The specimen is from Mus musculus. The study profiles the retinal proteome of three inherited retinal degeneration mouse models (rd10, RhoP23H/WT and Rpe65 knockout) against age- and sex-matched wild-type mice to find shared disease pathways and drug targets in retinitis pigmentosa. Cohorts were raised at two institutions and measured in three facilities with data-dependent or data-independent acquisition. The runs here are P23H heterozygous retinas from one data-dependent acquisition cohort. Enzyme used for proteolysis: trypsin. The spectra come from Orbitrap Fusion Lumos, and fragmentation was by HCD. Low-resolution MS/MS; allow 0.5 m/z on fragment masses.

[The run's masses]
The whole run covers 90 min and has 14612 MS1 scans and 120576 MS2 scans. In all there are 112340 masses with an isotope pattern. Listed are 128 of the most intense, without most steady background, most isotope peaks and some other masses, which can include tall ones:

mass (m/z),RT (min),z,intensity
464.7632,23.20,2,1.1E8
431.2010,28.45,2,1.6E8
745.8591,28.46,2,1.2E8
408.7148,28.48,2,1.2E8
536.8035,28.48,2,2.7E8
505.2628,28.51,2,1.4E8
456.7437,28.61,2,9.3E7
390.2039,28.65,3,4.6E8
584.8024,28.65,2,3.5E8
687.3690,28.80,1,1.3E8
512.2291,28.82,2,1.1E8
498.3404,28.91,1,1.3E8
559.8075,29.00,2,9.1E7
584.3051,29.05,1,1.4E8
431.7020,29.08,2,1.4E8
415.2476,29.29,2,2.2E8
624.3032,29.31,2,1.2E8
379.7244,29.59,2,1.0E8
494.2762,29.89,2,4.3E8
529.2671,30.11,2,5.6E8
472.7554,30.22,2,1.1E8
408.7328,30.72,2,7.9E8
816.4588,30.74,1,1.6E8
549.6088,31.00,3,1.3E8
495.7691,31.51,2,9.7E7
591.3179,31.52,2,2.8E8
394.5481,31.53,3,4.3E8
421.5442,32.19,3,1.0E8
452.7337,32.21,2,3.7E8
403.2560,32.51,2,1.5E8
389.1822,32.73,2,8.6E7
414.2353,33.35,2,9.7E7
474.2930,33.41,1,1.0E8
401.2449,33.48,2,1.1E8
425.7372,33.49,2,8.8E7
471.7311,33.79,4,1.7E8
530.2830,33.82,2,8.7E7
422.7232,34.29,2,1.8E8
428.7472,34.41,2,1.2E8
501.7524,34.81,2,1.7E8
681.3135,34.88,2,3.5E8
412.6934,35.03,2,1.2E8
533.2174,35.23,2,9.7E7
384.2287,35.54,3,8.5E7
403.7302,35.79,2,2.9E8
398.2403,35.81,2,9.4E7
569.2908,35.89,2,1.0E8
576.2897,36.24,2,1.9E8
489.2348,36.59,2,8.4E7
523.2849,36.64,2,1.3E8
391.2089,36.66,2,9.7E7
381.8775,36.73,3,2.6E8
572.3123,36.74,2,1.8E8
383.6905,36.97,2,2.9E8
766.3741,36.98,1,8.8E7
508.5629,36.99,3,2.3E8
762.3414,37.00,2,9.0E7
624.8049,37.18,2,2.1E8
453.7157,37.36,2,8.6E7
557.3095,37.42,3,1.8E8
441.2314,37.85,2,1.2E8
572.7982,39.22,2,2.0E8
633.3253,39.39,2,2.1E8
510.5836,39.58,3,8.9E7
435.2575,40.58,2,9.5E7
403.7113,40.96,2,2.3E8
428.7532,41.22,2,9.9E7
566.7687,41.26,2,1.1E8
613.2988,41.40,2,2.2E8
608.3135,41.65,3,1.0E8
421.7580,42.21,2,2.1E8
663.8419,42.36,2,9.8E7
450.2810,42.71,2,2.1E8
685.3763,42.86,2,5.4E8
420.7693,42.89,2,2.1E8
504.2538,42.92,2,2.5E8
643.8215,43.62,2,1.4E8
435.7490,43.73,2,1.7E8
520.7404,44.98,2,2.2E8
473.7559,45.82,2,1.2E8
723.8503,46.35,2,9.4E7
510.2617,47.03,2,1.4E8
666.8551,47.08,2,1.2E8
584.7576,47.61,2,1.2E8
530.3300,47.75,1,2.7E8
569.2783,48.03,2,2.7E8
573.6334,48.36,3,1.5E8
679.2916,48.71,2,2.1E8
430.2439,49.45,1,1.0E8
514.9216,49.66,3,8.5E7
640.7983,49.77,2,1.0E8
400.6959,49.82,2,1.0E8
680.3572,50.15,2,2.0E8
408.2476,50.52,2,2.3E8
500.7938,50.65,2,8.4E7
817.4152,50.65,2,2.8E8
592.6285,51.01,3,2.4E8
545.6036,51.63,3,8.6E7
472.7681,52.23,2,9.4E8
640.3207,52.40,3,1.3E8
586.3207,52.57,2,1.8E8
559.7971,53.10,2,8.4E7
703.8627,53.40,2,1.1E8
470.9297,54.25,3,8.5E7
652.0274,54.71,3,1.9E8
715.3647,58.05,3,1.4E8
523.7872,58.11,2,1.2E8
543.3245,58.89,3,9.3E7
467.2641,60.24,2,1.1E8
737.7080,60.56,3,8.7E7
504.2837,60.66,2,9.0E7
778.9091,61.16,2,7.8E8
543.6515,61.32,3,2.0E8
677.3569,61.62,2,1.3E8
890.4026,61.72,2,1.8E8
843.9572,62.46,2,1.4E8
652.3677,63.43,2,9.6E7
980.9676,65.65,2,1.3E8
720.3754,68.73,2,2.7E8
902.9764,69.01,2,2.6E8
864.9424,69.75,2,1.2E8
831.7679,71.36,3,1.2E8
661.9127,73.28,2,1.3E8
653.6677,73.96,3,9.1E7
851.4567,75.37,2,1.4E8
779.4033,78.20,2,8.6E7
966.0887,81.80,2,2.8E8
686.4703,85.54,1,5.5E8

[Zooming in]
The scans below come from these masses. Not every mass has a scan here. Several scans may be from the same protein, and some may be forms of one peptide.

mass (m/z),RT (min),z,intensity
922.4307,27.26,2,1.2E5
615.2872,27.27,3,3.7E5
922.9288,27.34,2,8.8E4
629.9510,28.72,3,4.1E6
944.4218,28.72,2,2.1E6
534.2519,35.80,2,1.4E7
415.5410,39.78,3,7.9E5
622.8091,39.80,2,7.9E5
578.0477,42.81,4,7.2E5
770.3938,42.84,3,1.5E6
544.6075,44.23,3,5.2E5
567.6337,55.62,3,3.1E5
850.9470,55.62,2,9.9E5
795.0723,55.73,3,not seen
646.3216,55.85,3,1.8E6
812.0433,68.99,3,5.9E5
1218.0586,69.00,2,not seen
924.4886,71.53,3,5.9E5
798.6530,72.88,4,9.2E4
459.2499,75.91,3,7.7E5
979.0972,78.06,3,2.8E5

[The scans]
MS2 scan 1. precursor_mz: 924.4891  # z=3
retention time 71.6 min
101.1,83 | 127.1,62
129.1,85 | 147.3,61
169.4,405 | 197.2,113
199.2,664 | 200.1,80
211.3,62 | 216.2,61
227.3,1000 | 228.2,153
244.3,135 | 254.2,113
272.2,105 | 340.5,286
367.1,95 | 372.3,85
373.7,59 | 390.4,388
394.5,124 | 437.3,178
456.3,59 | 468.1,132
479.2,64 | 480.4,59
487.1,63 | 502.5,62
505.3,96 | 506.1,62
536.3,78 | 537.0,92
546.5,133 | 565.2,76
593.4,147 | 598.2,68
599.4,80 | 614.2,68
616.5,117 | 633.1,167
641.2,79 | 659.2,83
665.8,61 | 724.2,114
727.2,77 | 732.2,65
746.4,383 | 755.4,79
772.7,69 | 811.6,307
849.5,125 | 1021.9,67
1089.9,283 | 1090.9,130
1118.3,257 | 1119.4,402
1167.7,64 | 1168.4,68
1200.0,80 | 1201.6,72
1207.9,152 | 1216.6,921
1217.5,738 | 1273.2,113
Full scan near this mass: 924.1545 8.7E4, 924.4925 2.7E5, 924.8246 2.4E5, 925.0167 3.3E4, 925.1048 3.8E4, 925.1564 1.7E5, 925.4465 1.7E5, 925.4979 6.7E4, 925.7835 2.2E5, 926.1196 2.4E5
Candidates:
* LILPVGPAGGNQMLEQYDKLQDGSVK isolated at M+1 (40%)
* LILPVGPAGGNQMLEQ[Deamidated]YDKLQDGSVK (30%)
* LILPVGPAGGN[Deamidated]QMLEQYDKLQDGSVK (5%)
* LILPVGPAGGNQ[Deamidated]MLEQYDKLQDGSVK (5%)
* another sequence or form (20%)
Annotated peaks for the first candidate:
129.1  y1-H2O
147.3  y1
199.2  a2
227.3  b2
340.5  b3
372.3  y4-H2O
373.7  y7²⁺
390.4  y4
437.3  b4
505.3  y5
536.3  b5
593.4  b6
633.1  y6 or y16³⁺
746.4  y7
811.6  y23³⁺
1089.9  y20²⁺
1118.3  y21²⁺
1167.7  y22²⁺

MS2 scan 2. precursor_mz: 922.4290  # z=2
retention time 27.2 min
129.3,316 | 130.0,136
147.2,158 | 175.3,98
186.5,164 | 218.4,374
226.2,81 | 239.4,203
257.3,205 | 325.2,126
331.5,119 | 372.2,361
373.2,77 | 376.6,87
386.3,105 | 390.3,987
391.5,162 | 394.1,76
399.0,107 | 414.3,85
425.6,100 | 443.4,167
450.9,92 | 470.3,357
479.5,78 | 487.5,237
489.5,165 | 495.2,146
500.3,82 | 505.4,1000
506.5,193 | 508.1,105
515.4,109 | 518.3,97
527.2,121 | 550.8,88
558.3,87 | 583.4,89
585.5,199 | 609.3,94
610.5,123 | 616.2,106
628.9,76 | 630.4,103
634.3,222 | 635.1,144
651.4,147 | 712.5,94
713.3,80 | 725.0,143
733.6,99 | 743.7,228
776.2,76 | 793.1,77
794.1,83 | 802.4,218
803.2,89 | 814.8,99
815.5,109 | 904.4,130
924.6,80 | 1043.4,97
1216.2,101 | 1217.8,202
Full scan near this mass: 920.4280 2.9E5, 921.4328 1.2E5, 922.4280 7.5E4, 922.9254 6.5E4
Candidates:
* GKADAGKDANNPAEN[Deamidated]GDAK (98%)
Annotated peaks:
129.3  y1-H2O
147.2  y1
186.5  b2
218.4  y2
239.4  b3-H2O
257.3  b3
372.2  b4
373.2  b4 isotope
390.3  y4
391.5  y4 isotope
443.4  b5
500.3  b6
505.4  y5
506.5  y5 isotope
610.5  b7-H2O
634.3  y6
743.7  b8
802.4  y8
803.2  y8 isotope

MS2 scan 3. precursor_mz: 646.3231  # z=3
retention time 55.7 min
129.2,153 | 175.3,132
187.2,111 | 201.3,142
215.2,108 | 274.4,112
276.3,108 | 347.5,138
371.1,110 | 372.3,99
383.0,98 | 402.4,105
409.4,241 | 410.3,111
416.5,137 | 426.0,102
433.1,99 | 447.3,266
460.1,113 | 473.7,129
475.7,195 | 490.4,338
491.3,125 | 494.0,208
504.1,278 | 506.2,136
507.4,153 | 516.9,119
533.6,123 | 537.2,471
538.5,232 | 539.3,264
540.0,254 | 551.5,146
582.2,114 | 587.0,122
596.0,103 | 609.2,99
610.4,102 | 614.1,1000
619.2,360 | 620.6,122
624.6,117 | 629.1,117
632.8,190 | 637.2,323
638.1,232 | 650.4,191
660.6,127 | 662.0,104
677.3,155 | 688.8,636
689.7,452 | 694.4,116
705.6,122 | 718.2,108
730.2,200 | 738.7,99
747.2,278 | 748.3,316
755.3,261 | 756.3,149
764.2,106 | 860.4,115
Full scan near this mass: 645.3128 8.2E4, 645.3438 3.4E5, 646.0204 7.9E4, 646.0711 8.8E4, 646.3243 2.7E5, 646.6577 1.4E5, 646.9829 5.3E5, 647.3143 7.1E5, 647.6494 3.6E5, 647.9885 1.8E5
Candidates:
* RLS[Phospho]GAQAELALQEESVR (75%)
* another sequence or form (25%)
Annotated peaks:
447.3  b8²⁺
490.4  b10-H3PO4²⁺ or y4
494.0  b4
539.3  b10²⁺
596.0  b11²⁺
614.1  prec-H3PO4³⁺
619.2  y5
747.2  y6
764.2  b7
860.4  y7

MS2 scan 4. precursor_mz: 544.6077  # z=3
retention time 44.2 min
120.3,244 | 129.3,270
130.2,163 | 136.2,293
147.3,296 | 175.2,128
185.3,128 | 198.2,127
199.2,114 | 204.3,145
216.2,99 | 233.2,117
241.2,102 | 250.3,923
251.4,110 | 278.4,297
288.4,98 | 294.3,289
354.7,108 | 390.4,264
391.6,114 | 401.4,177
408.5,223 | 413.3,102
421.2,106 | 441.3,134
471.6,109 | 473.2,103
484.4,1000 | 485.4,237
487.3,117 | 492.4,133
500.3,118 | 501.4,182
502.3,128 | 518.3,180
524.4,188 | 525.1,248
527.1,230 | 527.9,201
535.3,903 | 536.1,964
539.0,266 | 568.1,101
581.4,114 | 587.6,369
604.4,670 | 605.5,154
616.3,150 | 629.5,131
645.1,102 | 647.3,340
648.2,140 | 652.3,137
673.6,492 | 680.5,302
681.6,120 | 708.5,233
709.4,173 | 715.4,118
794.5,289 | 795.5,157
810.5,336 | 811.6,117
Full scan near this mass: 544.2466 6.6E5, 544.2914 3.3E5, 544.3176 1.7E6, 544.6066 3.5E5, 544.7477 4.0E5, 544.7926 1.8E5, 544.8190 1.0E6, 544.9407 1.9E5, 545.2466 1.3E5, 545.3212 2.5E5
Candidates:
* AGSAGGPSPGGGAPWHLR (99%)
Annotated peaks:
175.2  y1
216.2  b3
288.4  y2
524.4  y10²⁺
568.1  y11²⁺
604.4  b15²⁺
616.3  y12²⁺
645.1  y13²⁺
673.6  y14²⁺
708.5  y5

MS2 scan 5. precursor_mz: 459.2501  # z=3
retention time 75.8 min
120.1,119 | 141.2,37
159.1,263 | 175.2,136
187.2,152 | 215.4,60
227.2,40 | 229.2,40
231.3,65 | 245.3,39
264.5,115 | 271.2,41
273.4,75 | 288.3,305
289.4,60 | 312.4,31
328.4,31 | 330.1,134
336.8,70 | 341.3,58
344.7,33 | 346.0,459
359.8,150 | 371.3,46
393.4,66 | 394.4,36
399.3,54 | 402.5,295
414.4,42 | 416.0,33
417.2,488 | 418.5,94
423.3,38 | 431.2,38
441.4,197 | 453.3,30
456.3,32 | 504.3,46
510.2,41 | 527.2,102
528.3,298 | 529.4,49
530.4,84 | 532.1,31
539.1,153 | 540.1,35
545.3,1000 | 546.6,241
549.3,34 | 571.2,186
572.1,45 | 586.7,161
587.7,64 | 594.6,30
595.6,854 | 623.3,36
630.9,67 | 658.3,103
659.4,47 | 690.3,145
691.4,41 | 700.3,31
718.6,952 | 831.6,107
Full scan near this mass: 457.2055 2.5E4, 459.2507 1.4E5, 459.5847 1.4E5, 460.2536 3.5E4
Candidates:
* DALRDFLQELR (99%)
Annotated peaks:
120.1  imm F
159.1  a2
175.2  y1
187.2  b2
288.3  y2
330.1  y5²⁺
359.8  b6²⁺ or y8³⁺
399.3  y3-H2O
417.2  y3
456.3  b4
527.2  y4-H2O
528.3  y4-NH3
529.4  y4-NH3 isotope
539.1  y8²⁺
545.3  y4
571.2  b5
572.1  b5 isotope
595.6  y9²⁺
630.9  y10²⁺
658.3  y5
659.4  y5 isotope
718.6  b6
831.6  b7

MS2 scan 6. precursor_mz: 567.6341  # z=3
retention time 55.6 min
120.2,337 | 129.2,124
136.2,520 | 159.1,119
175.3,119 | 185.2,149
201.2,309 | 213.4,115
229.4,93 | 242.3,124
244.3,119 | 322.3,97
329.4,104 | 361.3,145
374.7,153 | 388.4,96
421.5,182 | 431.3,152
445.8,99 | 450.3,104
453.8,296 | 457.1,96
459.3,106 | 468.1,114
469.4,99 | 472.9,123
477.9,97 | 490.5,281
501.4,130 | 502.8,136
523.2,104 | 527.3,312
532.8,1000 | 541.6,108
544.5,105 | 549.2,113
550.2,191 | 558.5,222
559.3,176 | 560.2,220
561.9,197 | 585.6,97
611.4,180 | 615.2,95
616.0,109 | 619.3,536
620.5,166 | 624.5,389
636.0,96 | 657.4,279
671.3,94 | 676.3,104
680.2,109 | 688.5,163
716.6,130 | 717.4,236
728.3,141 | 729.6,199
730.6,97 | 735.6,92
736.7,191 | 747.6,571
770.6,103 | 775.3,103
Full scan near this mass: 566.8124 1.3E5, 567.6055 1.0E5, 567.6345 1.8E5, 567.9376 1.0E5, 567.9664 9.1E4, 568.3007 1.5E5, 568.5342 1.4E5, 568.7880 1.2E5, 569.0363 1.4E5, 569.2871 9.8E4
Candidates:
* LSGAQAELALQEESVR (99%)
Annotated peaks:
175.3  y1
201.2  b2
329.4  b4
361.3  y3
421.5  b9²⁺
477.9  b10²⁺
490.5  y4
523.2  y9²⁺
532.8  b11-H2O²⁺
561.9  prec-H2O³⁺
619.3  y5
657.4  b7
671.3  b13²⁺
747.6  y6
770.6  b8

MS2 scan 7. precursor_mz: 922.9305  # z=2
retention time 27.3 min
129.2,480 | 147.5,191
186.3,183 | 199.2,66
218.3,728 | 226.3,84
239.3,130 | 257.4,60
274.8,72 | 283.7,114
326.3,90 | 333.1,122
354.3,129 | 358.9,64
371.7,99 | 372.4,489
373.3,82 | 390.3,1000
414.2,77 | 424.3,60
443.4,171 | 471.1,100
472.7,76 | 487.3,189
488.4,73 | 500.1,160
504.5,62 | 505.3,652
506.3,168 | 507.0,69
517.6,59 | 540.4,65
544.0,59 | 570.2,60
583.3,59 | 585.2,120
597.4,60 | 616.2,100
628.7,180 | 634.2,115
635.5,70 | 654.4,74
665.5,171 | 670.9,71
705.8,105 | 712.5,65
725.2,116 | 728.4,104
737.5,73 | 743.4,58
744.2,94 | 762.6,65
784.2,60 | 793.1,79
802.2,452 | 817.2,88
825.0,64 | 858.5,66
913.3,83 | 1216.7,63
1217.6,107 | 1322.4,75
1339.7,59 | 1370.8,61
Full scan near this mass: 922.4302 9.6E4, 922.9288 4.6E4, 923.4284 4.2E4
Candidates:
* GKADAGKDANNPAEN[Deamidated]GDAK isolated at M+1 (90%)
Annotated peaks:
129.2  y1-H2O
147.5  y1
186.3  b2
218.3  y2
239.3  b3-H2O
257.4  b3
333.1  y3
354.3  b4-H2O
372.4  b4
373.3  b4 isotope
390.3  y4
443.4  b5
487.3  y5-H2O
505.3  y5
506.3  y5 isotope
616.2  y6-H2O
628.7  b7
634.2  y6
743.4  b8
802.2  y8
913.3  prec-H2O²⁺
1216.7  y12
1339.7  b14

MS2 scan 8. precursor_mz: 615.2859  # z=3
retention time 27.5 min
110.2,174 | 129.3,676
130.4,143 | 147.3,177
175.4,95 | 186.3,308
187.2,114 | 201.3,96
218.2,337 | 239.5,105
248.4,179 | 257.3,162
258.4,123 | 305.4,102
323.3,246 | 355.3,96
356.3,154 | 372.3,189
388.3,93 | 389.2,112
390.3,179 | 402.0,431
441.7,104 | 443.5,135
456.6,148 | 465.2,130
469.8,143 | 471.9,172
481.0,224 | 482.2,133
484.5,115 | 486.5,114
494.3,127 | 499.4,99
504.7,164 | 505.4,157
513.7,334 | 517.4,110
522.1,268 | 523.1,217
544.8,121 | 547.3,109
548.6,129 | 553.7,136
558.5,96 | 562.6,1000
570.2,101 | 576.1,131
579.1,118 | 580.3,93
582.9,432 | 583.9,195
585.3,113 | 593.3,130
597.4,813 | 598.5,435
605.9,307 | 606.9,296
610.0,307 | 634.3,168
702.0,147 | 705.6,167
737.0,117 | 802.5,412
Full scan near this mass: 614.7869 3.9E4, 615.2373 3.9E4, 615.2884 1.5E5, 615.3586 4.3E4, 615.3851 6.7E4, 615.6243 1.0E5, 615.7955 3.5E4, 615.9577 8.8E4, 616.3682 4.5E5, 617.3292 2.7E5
The same neutral mass as scan 2, in a different charge state and at about the same time. Shared peaks include that scan's b2, b3, y1, y2, y4, y5, y6 and y8.
Candidates:
* GKADAGKDANNPAEN[Deamidated]GDAK (95%)
Annotated peaks:
129.3  b3²⁺
147.3  y1
186.3  b2
218.2  y2
257.3  b3
355.3  b4-NH3
390.3  y4
402.0  y8²⁺
505.4  y5
522.1  b11²⁺
605.9  b13²⁺
634.3  y6
737.0  y15²⁺
802.5  y8

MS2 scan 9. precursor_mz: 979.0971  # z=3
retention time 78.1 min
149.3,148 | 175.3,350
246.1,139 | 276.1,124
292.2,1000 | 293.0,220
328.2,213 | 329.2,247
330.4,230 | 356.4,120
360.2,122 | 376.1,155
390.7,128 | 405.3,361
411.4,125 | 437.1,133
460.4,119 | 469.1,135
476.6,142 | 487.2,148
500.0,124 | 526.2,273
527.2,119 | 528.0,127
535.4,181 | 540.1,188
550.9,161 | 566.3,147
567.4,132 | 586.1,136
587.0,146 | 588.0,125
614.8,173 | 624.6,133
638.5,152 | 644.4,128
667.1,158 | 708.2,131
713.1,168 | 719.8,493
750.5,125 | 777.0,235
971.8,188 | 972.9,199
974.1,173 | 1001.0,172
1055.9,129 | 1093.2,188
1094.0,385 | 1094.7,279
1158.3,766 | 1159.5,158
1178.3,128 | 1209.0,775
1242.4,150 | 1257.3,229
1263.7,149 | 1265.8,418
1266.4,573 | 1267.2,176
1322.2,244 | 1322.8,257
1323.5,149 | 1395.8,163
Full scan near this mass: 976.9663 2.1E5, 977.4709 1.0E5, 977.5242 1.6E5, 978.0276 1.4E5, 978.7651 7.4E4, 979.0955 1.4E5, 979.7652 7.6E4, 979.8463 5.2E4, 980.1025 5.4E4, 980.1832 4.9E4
Candidates:
* MC[Carbamidomethyl]INTEWGAFGDDGSLEDIRTEFDR isolated at M+1 (35%)
* another sequence or form (65%)
Annotated peaks:
175.3  y1
292.2  b2
405.3  b3
469.1  y7²⁺
566.3  y4
719.8  y12²⁺
777.0  y13²⁺
972.9  prec-H2O³⁺
1094.0  y19²⁺
1158.3  y20²⁺
1209.0  y21²⁺
1265.8  y22²⁺
1322.2  y23²⁺
1323.5  b23²⁺

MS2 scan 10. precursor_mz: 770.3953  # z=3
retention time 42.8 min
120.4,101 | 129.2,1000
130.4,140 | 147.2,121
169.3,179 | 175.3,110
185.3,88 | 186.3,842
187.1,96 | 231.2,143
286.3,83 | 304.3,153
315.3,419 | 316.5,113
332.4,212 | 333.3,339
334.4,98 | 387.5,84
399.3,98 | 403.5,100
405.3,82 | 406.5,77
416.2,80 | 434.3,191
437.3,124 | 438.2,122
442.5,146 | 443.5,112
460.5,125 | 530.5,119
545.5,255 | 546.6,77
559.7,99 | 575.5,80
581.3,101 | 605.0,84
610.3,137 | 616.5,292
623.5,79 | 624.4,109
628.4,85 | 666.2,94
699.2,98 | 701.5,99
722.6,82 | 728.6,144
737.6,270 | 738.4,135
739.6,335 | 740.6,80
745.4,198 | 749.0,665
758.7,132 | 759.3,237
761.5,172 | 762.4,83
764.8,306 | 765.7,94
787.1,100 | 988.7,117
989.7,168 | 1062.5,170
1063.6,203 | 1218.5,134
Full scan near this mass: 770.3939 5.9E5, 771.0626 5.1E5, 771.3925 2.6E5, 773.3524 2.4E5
Candidates:
* GKFTTSDVAAIETDKEGVQNAK (99%)
Annotated peaks:
120.4  imm F
129.2  y1-H2O
147.2  y1
169.3  b2-NH3
186.3  b2
315.3  b3-H2O or y3-NH3
332.4  y3
333.3  b3
434.3  b4
460.5  y4
545.5  y10²⁺
610.3  y11²⁺
616.5  y6
728.6  y7-NH3 or y14-H2O²⁺
737.6  y14²⁺ or b7
745.4  y7
764.8  prec-H2O³⁺
787.1  y15²⁺
988.7  y9
1062.5  y20²⁺

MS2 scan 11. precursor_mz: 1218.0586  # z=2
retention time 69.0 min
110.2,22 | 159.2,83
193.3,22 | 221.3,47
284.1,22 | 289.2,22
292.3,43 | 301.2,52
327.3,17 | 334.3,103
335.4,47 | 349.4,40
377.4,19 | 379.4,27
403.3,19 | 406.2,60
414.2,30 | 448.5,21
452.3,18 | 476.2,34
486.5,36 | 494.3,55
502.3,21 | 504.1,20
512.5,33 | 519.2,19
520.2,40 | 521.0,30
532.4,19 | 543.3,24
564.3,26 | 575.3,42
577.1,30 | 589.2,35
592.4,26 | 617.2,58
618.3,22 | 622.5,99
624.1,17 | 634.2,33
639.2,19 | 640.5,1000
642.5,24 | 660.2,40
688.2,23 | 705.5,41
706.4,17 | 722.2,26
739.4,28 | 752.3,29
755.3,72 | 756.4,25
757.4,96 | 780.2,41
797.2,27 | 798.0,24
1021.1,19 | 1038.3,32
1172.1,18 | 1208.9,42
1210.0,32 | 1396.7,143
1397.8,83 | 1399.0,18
Candidates:
* GYIWNYGAIPQTWEDPGHSDK isolated at M+1 (90%)
Annotated peaks:
110.2  imm H
159.2  imm W
193.3  a2
221.3  b2
334.3  b3
349.4  y3
486.5  y4
502.3  b4-H2O
543.3  y5
622.5  y6-H2O
640.5  y6
1208.9  prec-H2O²⁺
1396.7  y12
1397.8  y12 isotope

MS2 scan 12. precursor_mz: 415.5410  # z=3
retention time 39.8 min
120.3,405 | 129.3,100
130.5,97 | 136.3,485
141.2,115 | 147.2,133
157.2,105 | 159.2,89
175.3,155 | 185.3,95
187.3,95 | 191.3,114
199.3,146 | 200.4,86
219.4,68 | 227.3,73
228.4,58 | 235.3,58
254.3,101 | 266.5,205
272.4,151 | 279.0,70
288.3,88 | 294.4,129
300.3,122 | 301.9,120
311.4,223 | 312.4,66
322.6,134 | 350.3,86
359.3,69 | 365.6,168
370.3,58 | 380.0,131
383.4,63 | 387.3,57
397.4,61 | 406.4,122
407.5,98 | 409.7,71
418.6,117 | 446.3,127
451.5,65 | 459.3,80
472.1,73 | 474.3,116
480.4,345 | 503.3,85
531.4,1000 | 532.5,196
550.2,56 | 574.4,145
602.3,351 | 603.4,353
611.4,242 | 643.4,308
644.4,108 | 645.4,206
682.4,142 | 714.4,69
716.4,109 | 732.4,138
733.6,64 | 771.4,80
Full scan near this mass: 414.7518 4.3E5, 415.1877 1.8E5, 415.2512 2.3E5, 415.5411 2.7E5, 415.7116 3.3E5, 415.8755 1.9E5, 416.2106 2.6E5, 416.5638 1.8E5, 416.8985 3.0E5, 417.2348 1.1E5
Candidates:
* RPGYGAYDAFK (99%)
Annotated peaks:
120.3  imm F
129.3  a1 or y1-H2O
136.3  imm Y
147.2  y1
254.3  b2
266.5  b5²⁺
294.4  y2
301.9  b6²⁺
311.4  b3
322.6  y5²⁺
383.4  b7²⁺
409.7  prec-H2O³⁺
474.3  b4
480.4  y4
531.4  b5
532.5  b5 isotope
550.2  b10²⁺
602.3  b6
643.4  y5
644.4  y5 isotope
714.4  y6
771.4  y7

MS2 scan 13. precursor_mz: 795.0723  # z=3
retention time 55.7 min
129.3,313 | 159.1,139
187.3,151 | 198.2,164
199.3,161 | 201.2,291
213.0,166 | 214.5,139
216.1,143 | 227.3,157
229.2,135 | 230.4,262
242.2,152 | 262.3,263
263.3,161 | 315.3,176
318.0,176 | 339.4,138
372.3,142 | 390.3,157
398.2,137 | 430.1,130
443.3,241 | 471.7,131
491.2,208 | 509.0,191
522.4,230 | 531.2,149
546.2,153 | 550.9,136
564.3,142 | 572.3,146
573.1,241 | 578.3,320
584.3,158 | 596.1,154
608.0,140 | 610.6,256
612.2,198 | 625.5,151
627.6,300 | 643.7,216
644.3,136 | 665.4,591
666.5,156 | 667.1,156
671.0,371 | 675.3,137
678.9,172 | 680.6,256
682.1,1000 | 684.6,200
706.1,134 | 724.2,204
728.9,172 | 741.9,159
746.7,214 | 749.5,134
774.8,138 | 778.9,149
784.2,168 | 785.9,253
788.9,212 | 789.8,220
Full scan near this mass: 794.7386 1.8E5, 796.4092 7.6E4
Candidates:
* SKVQSLTDALTQSSASLSSTQDK isolated at M+1 (90%)
* SKVQSLTDALTQ[Deamidated]SSASLSSTQDK (5%)
The 1 Da shift has two readings: isotope or deamidation.
Annotated peaks for the first candidate:
129.3  y1-H2O
198.2  b2-H2O
216.1  b2
262.3  y2
315.3  b3
390.3  y3
443.3  b4
491.2  y4
522.4  b10²⁺
573.1  b11²⁺
578.3  y5
625.5  b6-H2O
665.4  y6
666.5  y6 isotope
680.6  b13²⁺
724.2  b14²⁺

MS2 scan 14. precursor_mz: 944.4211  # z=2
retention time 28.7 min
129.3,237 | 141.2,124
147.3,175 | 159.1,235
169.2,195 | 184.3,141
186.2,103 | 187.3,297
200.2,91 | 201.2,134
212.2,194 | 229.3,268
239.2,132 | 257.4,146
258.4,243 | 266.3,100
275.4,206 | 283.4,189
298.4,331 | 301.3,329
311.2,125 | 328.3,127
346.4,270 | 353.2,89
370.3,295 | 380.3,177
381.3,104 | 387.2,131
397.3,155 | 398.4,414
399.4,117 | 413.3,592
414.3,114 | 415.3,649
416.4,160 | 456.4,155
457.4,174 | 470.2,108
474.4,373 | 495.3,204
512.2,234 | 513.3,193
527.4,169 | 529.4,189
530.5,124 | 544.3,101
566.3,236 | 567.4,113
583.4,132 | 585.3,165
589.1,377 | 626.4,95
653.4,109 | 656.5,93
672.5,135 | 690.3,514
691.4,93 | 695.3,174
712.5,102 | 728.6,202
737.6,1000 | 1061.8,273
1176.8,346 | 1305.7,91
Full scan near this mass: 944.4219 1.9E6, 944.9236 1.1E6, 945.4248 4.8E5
Candidates:
* DANNPAEN[Deamidated]GDAKTDQAQK (95%)
Annotated peaks:
129.3  y1-H2O
147.3  y1
159.1  a2
169.2  b2-H2O
187.3  b2
257.4  y2-H2O
275.4  y2
283.4  b3-H2O
301.3  b3
328.3  y3-H2O
346.4  y3
387.2  a4
397.3  b4-H2O
398.4  b4-NH3
399.4  b4-NH3 isotope
415.3  b4
416.4  b4 isotope
456.4  y4-H2O
457.4  y4-NH3
474.4  y4
495.3  b5-NH3
512.2  b5
566.3  b6-NH3
567.4  b6-NH3 isotope
583.4  b6
589.1  y11²⁺
653.4  y12²⁺
672.5  y6-H2O
690.3  y6
691.4  y6 isotope
695.3  b7-NH3
712.5  b7
737.6  y14²⁺
1061.8  y10
1176.8  y11
1305.7  y12

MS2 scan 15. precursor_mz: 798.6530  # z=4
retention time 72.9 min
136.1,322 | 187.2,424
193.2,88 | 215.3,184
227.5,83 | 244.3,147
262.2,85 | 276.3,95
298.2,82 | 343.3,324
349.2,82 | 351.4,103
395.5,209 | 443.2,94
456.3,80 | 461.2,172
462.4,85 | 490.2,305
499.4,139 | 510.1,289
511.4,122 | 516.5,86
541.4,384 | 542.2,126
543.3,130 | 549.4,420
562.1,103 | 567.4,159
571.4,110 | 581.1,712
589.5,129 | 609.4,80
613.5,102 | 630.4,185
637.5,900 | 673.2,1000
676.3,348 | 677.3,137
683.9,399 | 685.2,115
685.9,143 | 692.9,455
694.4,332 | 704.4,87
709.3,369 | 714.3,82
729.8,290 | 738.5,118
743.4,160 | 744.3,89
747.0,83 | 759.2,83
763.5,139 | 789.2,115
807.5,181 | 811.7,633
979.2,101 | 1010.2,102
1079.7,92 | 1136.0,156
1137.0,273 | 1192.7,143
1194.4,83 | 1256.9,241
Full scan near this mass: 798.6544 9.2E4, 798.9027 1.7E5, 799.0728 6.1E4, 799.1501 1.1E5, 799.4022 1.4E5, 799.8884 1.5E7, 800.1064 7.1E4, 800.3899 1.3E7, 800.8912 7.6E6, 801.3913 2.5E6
Candidates:
* HAVSDPSILDSLDLNEDER[Deamidated]EVLINNINR (30%)
* another sequence or form (70%)
Annotated peaks:
510.1  b5
516.5  y4
562.1  b11²⁺
630.4  y5
676.3  b13²⁺ or b7-H2O
685.9  y11²⁺
694.4  b7
743.4  y6
744.3  y6 isotope
807.5  b8
979.2  y16²⁺
1137.0  y19²⁺

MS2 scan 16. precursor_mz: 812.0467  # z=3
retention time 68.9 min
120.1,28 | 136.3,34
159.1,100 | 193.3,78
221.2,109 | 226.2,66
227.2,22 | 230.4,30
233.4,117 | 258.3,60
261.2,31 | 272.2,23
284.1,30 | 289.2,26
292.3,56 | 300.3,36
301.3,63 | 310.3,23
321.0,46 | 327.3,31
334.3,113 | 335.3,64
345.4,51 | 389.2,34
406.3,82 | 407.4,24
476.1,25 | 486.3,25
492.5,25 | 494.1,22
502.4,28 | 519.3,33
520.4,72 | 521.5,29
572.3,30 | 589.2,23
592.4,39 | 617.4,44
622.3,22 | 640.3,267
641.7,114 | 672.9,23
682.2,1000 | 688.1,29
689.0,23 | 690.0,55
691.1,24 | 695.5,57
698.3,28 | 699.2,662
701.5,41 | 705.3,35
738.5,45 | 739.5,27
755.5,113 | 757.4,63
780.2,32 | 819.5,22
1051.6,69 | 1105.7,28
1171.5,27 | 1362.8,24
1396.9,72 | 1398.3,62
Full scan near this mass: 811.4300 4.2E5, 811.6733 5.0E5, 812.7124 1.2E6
Candidates:
* GYIWNYGAIPQTWEDPGHSDK (99%)
Annotated peaks:
136.3  imm Y
159.1  imm W
193.3  a2
221.2  b2
334.3  b3
486.3  y4
502.4  b4-H2O
520.4  b4
521.5  b4 isotope
617.4  b5-NH3
640.3  y6
641.7  y11-H2O²⁺
699.2  y12²⁺
755.5  y7 or y13²⁺
819.5  y15²⁺
1171.5  y10
1396.9  y12

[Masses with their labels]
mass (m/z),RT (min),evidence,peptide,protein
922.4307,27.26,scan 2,GKADAGKDANNPAEN[Deamidated]GDAK,Hmgn2
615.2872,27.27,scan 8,GKADAGKDANNPAEN[Deamidated]GDAK,Hmgn2
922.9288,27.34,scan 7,GKADAGKDANNPAEN[Deamidated]GDAK isolated at M+1,Hmgn2
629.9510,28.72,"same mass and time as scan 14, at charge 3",DANNPAEN[Deamidated]GDAKTDQAQK,Hmgn2
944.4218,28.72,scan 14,DANNPAEN[Deamidated]GDAKTDQAQK,Hmgn2
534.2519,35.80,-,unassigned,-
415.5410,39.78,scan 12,RPGYGAYDAFK,Eif2s1
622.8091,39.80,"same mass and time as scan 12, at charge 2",RPGYGAYDAFK,Eif2s1
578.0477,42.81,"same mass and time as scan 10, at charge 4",GKFTTSDVAAIETDKEGVQNAK,Hk1
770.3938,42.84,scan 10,GKFTTSDVAAIETDKEGVQNAK,Hk1
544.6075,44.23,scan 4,AGSAGGPSPGGGAPWHLR,Pitpnm3
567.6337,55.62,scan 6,LSGAQAELALQEESVR,Crocc
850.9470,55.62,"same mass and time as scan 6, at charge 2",LSGAQAELALQEESVR,Crocc
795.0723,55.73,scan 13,SKVQSLTDALTQSSASLSSTQDK isolated at M+1,Crocc
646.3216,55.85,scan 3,RLS[Phospho]GAQAELALQEESVR (uncertain),"Crocc, if the peptide is right"
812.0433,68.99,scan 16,GYIWNYGAIPQTWEDPGHSDK,Ppa1
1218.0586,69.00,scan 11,GYIWNYGAIPQTWEDPGHSDK isolated at M+1,Ppa1
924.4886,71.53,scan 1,LILPVGPAGGNQMLEQYDKLQDGSVK isolated at M+1 (modification uncertain),Pcmt1
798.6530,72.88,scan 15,HAVSDPSILDSLDLNEDER[Deamidated]EVLINNINR (only a guess),"Eif2s1, if the peptide is right"
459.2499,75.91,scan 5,DALRDFLQELR,Crocc
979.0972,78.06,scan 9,MC[Carbamidomethyl]INTEWGAFGDDGSLEDIRTEFDR isolated at M+1 (only a guess),"Hk1, if the peptide is right"

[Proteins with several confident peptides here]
- Scans 2, 7, 8 and 14: 2 peptides of Non-histone chromosomal protein HMG-17 (Hmgn2, P09602). These scans cover residues 58-82 of its 90 residues.
- Scans 5, 6 and 13: 3 peptides of Rootletin (Crocc, Q8CJ40). These scans cover residues 1502-1512, 1567-1582 and 1719-1741 of its 2009 residues. Scan 3 may belong here too.